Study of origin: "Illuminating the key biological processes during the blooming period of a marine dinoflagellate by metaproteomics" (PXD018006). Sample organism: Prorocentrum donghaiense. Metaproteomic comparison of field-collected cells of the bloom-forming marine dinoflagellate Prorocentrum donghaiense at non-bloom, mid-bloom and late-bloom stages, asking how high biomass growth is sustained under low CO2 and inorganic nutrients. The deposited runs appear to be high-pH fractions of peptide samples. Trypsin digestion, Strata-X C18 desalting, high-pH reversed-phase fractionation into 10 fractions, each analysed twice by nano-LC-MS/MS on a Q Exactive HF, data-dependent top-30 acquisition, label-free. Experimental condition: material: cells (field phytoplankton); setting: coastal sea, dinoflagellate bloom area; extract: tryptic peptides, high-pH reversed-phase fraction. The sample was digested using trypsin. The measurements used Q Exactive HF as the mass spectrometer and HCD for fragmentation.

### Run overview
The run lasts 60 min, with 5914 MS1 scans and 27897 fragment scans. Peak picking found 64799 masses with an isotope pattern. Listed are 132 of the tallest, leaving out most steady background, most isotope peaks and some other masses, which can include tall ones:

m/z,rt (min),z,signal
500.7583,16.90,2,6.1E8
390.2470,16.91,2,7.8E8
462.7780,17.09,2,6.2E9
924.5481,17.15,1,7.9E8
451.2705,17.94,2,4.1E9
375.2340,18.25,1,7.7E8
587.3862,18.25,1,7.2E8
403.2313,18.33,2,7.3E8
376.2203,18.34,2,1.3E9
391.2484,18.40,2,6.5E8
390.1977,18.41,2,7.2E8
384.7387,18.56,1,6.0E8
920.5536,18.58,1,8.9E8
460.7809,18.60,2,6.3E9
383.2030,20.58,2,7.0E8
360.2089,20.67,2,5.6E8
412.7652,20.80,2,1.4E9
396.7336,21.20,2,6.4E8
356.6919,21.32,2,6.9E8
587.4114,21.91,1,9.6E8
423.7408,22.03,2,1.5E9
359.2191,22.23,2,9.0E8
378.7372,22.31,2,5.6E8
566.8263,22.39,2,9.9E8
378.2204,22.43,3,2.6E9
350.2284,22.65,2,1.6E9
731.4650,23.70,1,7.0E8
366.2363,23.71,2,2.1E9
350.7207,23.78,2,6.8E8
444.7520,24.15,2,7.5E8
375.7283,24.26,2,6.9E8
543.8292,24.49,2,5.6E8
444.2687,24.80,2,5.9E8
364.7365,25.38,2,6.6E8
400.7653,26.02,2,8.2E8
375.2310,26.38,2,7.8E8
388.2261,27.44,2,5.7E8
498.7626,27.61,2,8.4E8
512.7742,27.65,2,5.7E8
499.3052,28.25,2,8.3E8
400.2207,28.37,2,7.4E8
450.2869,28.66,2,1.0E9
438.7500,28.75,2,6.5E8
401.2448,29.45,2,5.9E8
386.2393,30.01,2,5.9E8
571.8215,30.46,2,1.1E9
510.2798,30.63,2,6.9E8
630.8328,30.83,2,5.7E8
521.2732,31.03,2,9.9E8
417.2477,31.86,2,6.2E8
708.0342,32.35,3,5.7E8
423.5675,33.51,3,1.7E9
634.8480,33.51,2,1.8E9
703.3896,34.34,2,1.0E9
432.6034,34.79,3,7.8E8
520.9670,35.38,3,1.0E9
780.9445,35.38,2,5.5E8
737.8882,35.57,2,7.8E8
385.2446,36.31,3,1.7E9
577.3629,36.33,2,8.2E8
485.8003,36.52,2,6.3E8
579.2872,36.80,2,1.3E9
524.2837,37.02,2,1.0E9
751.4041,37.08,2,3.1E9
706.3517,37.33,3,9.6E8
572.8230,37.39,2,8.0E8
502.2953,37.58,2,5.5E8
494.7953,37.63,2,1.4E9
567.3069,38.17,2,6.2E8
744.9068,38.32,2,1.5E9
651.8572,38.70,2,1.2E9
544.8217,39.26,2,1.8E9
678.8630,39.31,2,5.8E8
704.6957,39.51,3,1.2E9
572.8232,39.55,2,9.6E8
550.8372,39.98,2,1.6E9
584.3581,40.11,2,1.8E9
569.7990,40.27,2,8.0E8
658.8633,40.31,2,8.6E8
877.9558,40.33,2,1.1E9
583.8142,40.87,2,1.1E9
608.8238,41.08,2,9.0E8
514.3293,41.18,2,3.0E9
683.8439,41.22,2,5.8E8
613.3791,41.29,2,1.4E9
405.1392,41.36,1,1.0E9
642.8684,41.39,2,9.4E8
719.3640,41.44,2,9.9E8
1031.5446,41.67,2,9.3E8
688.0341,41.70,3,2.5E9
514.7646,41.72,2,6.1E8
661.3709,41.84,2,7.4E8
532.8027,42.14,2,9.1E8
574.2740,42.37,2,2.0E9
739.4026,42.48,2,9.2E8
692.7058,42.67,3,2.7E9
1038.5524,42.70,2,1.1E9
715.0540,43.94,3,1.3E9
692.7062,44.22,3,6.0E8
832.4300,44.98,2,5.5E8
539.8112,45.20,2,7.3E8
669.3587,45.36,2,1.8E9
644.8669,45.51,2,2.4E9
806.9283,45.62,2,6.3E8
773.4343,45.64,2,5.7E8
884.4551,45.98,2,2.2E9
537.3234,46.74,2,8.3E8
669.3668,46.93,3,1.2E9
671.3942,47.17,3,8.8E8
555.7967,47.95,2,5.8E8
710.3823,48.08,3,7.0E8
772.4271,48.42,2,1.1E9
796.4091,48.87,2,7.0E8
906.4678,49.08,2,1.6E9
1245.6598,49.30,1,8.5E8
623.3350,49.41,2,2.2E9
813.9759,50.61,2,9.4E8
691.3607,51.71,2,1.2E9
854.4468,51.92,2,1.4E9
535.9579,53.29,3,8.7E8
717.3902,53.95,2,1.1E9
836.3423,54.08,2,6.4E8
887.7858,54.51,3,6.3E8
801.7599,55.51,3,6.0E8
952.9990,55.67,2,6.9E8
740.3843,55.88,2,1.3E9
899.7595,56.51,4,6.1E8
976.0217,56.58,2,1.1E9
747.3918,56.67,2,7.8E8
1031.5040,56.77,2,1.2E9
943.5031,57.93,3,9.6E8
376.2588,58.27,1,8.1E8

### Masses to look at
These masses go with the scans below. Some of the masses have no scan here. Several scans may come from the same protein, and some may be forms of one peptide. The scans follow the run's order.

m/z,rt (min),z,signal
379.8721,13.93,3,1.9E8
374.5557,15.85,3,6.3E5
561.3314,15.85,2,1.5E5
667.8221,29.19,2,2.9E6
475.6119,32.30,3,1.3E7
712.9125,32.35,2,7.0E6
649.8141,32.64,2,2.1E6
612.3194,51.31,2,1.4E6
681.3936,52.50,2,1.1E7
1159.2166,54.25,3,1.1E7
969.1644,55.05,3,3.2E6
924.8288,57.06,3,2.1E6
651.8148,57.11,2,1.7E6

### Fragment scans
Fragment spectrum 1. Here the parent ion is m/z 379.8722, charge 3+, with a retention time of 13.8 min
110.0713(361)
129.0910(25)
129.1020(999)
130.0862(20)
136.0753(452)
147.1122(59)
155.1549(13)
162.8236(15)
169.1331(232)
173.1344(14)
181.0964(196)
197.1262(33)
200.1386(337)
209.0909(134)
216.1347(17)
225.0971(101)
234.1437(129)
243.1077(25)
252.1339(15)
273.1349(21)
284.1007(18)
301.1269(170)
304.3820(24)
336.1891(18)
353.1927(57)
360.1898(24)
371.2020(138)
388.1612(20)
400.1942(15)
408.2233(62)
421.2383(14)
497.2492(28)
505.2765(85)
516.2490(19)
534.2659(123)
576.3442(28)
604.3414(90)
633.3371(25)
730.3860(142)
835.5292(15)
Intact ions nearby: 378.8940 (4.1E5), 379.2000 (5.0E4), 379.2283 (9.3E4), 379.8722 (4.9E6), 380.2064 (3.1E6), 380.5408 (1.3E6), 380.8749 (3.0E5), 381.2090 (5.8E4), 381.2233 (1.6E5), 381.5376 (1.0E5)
Top candidate: none found

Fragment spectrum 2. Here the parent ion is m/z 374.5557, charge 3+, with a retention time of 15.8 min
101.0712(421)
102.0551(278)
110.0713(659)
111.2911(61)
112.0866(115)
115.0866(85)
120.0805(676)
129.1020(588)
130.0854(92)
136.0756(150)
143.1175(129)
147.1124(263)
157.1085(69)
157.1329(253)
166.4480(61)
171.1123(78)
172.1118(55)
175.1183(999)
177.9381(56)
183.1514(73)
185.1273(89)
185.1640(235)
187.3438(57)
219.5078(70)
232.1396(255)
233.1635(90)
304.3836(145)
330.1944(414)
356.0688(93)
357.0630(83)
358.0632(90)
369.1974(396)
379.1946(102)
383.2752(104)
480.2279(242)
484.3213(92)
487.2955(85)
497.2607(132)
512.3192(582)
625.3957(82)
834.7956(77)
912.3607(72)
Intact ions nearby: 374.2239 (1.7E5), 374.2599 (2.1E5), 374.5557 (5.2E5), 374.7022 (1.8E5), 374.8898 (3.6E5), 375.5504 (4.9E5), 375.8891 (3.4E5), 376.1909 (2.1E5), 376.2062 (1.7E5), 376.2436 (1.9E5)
Top candidate: RIIEIQHGR (high, 99%)
Peak labels: 101.07 (imm. Q), 102.06 (imm. E), 110.07 (imm. H), 112.09 (imm. R-NH3), 157.11 (y_1-H2O), 175.12 (y_1), 232.14 (y_2), 369.20 (y_3), 383.28 (b_3), 480.23 (y_4-NH3), 484.32 (a_4), 497.26 (y_4), 512.32 (b_4), 625.40 (b_5)

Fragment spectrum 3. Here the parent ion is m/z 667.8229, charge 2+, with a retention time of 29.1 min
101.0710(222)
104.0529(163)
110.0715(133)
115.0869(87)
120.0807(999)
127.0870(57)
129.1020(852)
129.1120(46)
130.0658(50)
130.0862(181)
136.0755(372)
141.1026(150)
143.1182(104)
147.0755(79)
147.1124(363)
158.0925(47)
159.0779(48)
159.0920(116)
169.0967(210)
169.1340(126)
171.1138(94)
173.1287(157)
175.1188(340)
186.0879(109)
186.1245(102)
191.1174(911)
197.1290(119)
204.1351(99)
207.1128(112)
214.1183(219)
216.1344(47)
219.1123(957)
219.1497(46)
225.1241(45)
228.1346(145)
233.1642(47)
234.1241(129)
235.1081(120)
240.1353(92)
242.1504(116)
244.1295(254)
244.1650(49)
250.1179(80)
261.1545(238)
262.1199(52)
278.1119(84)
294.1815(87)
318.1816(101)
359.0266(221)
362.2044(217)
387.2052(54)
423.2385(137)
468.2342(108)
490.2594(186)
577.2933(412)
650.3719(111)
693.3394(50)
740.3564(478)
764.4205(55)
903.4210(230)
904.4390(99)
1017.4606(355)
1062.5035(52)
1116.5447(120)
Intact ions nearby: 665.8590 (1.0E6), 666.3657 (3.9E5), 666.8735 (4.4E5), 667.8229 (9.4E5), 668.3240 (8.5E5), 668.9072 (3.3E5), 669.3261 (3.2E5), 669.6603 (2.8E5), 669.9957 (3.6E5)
Top candidate: AFVNYYSGATGGK (high, 99%)
Peak labels: 120.08 (imm. F), 129.10 (y_1-H2O), 130.09 (y_1-NH3), 136.08 (imm. Y), 147.11 (y_1), 159.08 (int TG), 186.12 (y_2-H2O), 191.12 (a_2), 204.14 (y_2), 214.12 (int VN), 219.11 (b_2), 244.13 (y_3-NH3), 250.12 (int NY-CO), 261.15 (y_3), 278.11 (int NY), 318.18 (b_3), 362.20 (y_4), 490.26 (y_6), 577.29 (y_7), 740.36 (y_8), 903.42 (y_9), 1017.46 (y_10), 1116.54 (y_11)

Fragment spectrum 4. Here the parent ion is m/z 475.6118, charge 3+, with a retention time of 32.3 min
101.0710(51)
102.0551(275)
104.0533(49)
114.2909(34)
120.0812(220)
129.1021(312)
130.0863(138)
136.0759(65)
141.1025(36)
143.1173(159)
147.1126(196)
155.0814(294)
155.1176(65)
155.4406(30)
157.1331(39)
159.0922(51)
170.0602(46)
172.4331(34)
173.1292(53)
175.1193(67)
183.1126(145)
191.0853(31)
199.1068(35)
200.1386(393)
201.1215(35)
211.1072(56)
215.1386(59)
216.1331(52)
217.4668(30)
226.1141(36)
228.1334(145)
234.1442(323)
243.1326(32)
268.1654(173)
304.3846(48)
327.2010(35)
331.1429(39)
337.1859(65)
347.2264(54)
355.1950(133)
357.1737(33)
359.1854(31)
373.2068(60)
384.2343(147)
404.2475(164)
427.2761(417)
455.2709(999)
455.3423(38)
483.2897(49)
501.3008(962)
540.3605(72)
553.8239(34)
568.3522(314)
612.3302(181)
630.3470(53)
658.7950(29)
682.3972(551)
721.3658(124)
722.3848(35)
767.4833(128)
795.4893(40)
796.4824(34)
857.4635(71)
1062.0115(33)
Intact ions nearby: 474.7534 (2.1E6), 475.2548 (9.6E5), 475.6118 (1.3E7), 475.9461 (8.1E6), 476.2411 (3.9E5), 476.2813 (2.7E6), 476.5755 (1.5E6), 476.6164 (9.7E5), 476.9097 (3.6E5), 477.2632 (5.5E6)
Top candidate: RINALNLEPGLSK (high, 99%)
Peak labels: 102.06 (imm. E), 129.10 (y_1-H2O), 130.09 (y_1-NH3), 147.11 (y_1), 155.08 (int PG), 173.13 (int LS-CO), 183.11 (int LS-H2O), 200.14 (int IN-CO), 201.12 (int LS), 215.14 (int LE-CO), 216.13 (y_2-H2O), 228.13 (int IN), 234.14 (y_2), 243.13 (int LE), 268.17 (int PGL), 347.23 (y_3), 355.20 (int PGLS), 357.17 (int NLE), 384.23 (b_3), 404.25 (y_4), 427.28 (a_4), 455.27 (b_4), 483.29 (y_5-H2O), 501.30 (y_5), 540.36 (a_5), 568.35 (b_5), 612.33 (y_6-H2O), 630.35 (y_6), 682.40 (b_6), 767.48 (a_7), 795.49 (b_7), 857.46 (y_8)

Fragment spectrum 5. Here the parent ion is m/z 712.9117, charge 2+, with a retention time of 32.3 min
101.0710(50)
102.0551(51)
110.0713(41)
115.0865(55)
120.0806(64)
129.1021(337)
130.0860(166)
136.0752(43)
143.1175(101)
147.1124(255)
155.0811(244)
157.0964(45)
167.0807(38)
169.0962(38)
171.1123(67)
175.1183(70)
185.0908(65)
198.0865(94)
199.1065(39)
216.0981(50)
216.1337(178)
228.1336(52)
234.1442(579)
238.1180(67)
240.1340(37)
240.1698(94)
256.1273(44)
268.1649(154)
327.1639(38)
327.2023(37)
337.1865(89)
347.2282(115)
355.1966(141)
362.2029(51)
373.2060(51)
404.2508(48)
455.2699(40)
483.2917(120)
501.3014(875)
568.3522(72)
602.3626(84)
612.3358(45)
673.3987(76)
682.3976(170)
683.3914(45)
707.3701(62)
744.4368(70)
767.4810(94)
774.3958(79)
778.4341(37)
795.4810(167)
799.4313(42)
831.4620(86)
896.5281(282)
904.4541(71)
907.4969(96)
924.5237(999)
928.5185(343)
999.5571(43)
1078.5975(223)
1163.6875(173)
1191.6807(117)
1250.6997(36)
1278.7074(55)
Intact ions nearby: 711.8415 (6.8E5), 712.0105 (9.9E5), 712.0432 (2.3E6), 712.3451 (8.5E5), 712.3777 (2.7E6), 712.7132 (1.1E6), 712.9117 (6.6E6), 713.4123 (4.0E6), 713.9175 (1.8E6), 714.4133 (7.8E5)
Same neutral mass as scan 4, in a different charge state and at about the same time. Shared peaks include scan 4's b_5, b_6, b_7, y_1, y_2, y_3, y_4 and y_5.
Top candidate: RINALNLEPGLSK (high, 99%)
Peak labels: 102.06 (imm. E), 129.10 (y_1-H2O), 130.09 (y_1-NH3), 143.12 (int GL-CO), 147.11 (y_1), 155.08 (int PG), 171.11 (int GL), 216.13 (y_2-H2O), 228.13 (int IN), 234.14 (y_2), 268.16 (int PGL), 347.23 (y_3), 355.20 (int PGLS), 404.25 (y_4), 455.27 (b_4), 483.29 (y_5-H2O), 501.30 (y_5), 568.35 (b_5), 612.34 (y_6-H2O), 682.40 (b_6), 795.48 (b_7), 896.53 (a_8), 907.50 (b_8-NH3), 924.52 (b_8), 1078.60 (b_10), 1163.69 (a_11), 1191.68 (b_11), 1250.70 (y_12-H2O), 1278.71 (b_12)

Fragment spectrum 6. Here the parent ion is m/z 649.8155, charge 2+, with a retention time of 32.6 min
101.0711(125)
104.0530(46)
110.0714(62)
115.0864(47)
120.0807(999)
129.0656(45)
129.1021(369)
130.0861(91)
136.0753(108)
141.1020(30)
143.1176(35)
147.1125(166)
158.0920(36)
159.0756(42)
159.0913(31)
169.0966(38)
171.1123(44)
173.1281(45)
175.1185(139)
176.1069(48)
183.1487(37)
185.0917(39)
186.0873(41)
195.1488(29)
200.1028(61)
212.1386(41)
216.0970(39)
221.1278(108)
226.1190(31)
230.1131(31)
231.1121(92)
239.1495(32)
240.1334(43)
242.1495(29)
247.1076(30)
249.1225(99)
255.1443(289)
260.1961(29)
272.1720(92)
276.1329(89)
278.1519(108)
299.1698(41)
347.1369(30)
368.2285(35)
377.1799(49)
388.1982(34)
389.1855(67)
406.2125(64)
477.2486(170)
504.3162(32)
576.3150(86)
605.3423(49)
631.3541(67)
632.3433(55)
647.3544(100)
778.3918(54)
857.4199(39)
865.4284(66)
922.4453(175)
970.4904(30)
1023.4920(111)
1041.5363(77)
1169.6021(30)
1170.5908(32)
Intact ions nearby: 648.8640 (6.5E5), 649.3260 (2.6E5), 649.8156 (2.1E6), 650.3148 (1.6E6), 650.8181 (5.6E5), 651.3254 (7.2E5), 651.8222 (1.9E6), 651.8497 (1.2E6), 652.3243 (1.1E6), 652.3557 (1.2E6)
Top candidate: GAFTGSMAVAQMK (high, 99%)
Peak labels: 101.07 (a_2), 104.05 (imm. M), 120.08 (imm. F), 129.07 (b_2), 129.10 (y_1-H2O), 130.09 (y_1-NH3), 143.12 (int AV-CO), 147.11 (y_1), 159.08 (int TG), 171.11 (int AV), 200.10 (int AQ), 221.13 (int FT-CO), 231.11 (int FT-H2O), 242.15 (int AVA), 249.12 (int FT), 276.13 (b_3), 278.15 (y_2), 299.17 (int VAQ), 347.14 (int GSMA), 377.18 (b_4), 388.20 (y_3-H2O), 389.19 (y_3-NH3), 406.21 (y_3), 477.25 (y_4), 576.32 (y_5), 647.35 (y_6), 778.39 (y_7), 865.43 (y_8), 922.45 (y_9), 1023.49 (y_10)

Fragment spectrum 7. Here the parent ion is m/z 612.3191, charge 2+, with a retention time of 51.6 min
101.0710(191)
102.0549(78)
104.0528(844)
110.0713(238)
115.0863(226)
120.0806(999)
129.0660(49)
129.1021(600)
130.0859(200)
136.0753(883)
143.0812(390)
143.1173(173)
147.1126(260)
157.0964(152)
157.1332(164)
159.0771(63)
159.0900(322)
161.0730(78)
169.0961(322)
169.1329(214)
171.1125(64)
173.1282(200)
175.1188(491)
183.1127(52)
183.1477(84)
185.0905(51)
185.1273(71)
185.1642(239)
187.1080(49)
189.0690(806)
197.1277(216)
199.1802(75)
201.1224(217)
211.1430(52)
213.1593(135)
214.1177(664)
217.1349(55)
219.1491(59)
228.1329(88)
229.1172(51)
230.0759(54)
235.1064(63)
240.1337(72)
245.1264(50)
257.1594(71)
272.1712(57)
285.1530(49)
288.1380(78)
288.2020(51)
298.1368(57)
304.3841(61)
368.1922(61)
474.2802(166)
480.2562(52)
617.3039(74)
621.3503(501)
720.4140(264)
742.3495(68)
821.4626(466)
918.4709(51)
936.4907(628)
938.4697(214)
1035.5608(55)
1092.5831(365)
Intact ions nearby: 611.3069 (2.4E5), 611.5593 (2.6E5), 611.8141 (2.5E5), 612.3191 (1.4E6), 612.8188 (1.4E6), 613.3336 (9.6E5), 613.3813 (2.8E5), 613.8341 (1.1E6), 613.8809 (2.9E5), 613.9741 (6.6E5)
Top candidate: MGVDTVFWLR (fairly high, 90%)
Peak labels: 104.05 (imm. M), 120.08 (imm. F), 129.10 (int GV-CO), 157.10 (int GV), 159.09 (imm. W), 161.07 (a_2), 173.13 (int TV-CO), 175.12 (y_1), 183.11 (int TV-H2O), 189.07 (b_2), 201.12 (int TV), 288.14 (b_3), 288.20 (y_2), 474.28 (y_3), 621.35 (y_4), 720.41 (y_5), 821.46 (y_6), 918.47 (y_7-H2O), 936.49 (y_7), 1035.56 (y_8), 1092.58 (y_9)

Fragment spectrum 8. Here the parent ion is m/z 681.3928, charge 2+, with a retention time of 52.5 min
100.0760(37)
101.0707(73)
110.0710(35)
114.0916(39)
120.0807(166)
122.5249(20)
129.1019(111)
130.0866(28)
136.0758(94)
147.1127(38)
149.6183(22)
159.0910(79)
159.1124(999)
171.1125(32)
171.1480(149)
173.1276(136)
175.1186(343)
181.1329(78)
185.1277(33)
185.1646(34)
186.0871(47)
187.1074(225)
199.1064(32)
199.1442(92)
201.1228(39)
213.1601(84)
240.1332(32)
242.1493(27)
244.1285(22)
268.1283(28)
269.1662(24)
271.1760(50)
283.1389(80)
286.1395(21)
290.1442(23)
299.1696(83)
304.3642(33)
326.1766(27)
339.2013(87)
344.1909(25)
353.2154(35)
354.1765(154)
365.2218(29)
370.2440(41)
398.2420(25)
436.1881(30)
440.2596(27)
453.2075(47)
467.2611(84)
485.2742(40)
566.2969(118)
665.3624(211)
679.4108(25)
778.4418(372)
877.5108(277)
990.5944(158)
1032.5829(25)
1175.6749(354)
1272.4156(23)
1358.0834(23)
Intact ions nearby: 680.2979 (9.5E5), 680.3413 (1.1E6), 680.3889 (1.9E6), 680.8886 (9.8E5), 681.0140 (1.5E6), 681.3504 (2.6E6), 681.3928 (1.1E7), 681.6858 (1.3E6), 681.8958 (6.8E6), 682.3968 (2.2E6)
Top candidate: SVGGALVLVLYDR (medium, 75%) / other (very low, 25%)
Peak labels: 136.08 (imm. Y), 159.11 (a_2), 175.12 (y_1), 185.13 (int AL), 185.16 (int LV-CO), 186.09 (int GGA), 187.11 (b_2), 213.16 (int LV), 242.15 (int GAL), 244.13 (b_3), 283.14 (b_4-H2O), 290.14 (y_2), 299.17 (int GGAL), 354.18 (b_5-H2O), 453.21 (y_3), 467.26 (b_6-H2O), 485.27 (b_6), 566.30 (y_4), 665.36 (y_5), 679.41 (b_8-H2O), 778.44 (y_6), 877.51 (y_7), 990.59 (y_8), 1175.67 (y_11)

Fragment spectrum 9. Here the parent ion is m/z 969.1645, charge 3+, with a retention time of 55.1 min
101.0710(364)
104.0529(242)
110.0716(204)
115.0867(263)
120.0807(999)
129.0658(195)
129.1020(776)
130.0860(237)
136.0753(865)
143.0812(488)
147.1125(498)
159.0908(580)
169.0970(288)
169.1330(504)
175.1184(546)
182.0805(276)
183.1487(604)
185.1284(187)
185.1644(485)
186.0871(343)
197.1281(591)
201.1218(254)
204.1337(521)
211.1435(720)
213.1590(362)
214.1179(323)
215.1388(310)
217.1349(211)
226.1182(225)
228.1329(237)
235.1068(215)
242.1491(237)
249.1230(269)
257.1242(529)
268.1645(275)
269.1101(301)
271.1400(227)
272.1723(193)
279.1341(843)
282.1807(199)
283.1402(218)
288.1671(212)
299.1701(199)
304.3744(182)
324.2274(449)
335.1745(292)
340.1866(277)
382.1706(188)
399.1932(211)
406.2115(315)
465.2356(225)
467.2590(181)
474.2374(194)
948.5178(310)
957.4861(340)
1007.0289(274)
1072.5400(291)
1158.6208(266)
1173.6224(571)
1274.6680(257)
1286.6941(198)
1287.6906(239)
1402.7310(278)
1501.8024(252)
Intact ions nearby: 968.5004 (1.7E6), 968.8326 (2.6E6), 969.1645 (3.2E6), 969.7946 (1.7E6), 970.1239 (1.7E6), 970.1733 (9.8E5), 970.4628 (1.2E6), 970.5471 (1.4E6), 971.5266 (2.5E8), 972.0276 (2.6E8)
Top candidate: AAAGQLTFMVGAEDAALQSARPVLEAMGK selected as M+2 (fairly high, 90%)
Peak labels: 101.07 (imm. Q), 104.05 (imm. M), 115.09 (a_2), 120.08 (imm. F), 129.10 (y_1-H2O), 130.09 (y_1-NH3), 143.08 (b_2), 147.11 (y_1), 204.13 (y_2), 214.12 (b_3), 228.13 (int VGA), 257.12 (int AGQ), 271.14 (b_4), 299.17 (int GQL), 335.17 (y_3), 382.17 (b_5-NH3), 399.19 (b_5), 406.21 (y_4), 957.49 (y_19^2), 1007.03 (y_20^2), 1072.54 (y_21^2), 1158.62 (y_11), 1286.69 (y_12), 1287.69 (y_12 iso1)

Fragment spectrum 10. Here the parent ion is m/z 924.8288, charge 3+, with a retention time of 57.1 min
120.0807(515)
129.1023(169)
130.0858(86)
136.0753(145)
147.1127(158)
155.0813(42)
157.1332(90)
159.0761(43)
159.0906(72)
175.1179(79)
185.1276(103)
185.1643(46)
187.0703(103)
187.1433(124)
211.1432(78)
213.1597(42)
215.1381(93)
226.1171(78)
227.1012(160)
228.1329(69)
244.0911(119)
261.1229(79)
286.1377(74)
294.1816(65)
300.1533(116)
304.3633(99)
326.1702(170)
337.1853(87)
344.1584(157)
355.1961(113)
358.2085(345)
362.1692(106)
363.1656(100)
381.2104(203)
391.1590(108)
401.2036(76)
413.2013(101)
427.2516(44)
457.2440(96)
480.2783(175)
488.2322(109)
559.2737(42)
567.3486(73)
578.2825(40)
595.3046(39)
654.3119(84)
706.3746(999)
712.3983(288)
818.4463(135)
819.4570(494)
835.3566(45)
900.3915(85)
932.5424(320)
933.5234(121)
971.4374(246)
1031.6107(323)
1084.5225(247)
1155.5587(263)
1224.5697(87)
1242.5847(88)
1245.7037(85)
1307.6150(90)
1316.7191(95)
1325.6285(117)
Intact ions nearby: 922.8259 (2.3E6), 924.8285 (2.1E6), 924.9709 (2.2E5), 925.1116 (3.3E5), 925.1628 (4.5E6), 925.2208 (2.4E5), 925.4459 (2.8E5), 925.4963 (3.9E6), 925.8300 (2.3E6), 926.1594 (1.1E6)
Top candidate: DAGFVAMHAALASTIADVVLIPEVSFK (high, 99%)
Peak labels: 120.08 (imm. F), 129.10 (y_1-H2O), 130.09 (y_1-NH3), 147.11 (y_1), 157.13 (int AL-CO), 159.08 (a_2), 185.13 (int AL), 185.16 (int VL-CO), 187.07 (b_2), 187.14 (int TI-CO), 211.14 (int IP), 213.16 (int VL), 215.14 (int TI), 227.10 (int PE), 244.09 (b_3), 286.14 (int ADV), 294.18 (y_2), 300.15 (int IAD), 326.17 (int PEV), 363.17 (a_4), 381.21 (y_3), 391.16 (b_4), 401.20 (int TIAD), 413.20 (int PEVS), 427.25 (int DVVL), 480.28 (y_4), 578.28 (b_12^2), 706.37 (y_6), 819.46 (y_7), 900.39 (b_9), 932.54 (y_8), 971.44 (b_10), 1031.61 (y_9), 1084.52 (b_11), 1155.56 (b_12), 1224.57 (b_13-H2O), 1242.58 (b_13), 1245.70 (y_11), 1325.63 (b_14-H2O)

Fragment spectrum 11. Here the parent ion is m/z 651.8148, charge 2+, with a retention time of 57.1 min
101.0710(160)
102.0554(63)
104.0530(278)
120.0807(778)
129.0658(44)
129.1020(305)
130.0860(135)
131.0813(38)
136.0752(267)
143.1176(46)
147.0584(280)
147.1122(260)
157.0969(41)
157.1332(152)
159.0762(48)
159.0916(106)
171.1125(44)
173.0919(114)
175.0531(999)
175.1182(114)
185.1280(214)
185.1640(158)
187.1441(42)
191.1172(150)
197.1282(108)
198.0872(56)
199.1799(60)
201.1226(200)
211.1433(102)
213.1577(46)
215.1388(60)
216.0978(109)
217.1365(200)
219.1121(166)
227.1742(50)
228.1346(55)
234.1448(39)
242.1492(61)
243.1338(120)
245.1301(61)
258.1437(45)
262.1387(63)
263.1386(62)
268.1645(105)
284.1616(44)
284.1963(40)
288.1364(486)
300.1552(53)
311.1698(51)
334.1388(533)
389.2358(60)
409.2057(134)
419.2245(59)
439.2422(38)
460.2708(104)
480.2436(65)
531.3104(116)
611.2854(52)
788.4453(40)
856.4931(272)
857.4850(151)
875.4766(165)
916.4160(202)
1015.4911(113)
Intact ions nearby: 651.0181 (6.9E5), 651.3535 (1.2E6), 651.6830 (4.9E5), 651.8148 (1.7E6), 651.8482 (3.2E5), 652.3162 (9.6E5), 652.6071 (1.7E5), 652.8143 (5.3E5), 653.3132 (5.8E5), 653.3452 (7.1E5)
Top candidate: [Carbamyl]-MLVGTFMAFDK (fairly high, 90%)
Peak labels: 104.05 (imm. M), 120.08 (imm. F), 129.10 (y_1-H2O), 130.09 (y_1-NH3), 131.08 (int GT-CO), 147.06 (a_1), 147.11 (y_1), 157.10 (int VG), 159.08 (int GT), 175.05 (b_1), 185.16 (int LV-CO), 191.12 (int AF-CO), 213.16 (int LV), 219.11 (int AF), 258.14 (int VGT), 262.14 (y_2), 288.14 (b_2), 334.14 (int AFD), 409.21 (y_3), 480.24 (y_4), 611.29 (y_5), 916.42 (y_8), 1015.49 (y_9)

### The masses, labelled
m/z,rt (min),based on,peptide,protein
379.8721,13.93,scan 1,not assigned,-
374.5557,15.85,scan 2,RIIEIQHGR,"Chlorophyll a-b binding protein, chloroplastic (A0ABN9X781)"
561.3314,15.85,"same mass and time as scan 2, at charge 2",RIIEIQHGR,"Chlorophyll a-b binding protein, chloroplastic (A0ABN9X781)"
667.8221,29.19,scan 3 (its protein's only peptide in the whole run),AFVNYYSGATGGK,Uncharacterized protein (A0ABN9UQ77) (rests on one peptide)
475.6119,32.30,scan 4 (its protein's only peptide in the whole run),RINALNLEPGLSK,Uncharacterized protein (A0ABN9RUF8) (rests on one peptide)
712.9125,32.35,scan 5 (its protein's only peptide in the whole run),RINALNLEPGLSK,Uncharacterized protein (A0ABN9RUF8) (rests on one peptide)
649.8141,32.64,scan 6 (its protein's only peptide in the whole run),GAFTGSMAVAQMK,Triosephosphate isomerase (A0ABN9XQS5) (rests on one peptide)
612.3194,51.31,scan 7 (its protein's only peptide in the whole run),MGVDTVFWLR,XPG N-terminal domain-containing protein (A0ABN9T6G6) (rests on one peptide)
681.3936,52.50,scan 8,SVGGALVLVLYDR (uncertain),-
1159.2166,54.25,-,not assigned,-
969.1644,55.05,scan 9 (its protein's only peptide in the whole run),AAAGQLTFMVGAEDAALQSARPVLEAMGK selected as M+2,3-hydroxyisobutyrate dehydrogenase (A0ABN9UTC5) (rests on one peptide)
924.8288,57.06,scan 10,DAGFVAMHAALASTIADVVLIPEVSFK,Phosphofructokinase domain-containing protein (A0ABN9Q4W7)
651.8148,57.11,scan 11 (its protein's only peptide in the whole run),[Carbamyl]-MLVGTFMAFDK,Sm protein B (A0ABN9SFZ9) (rests on one peptide)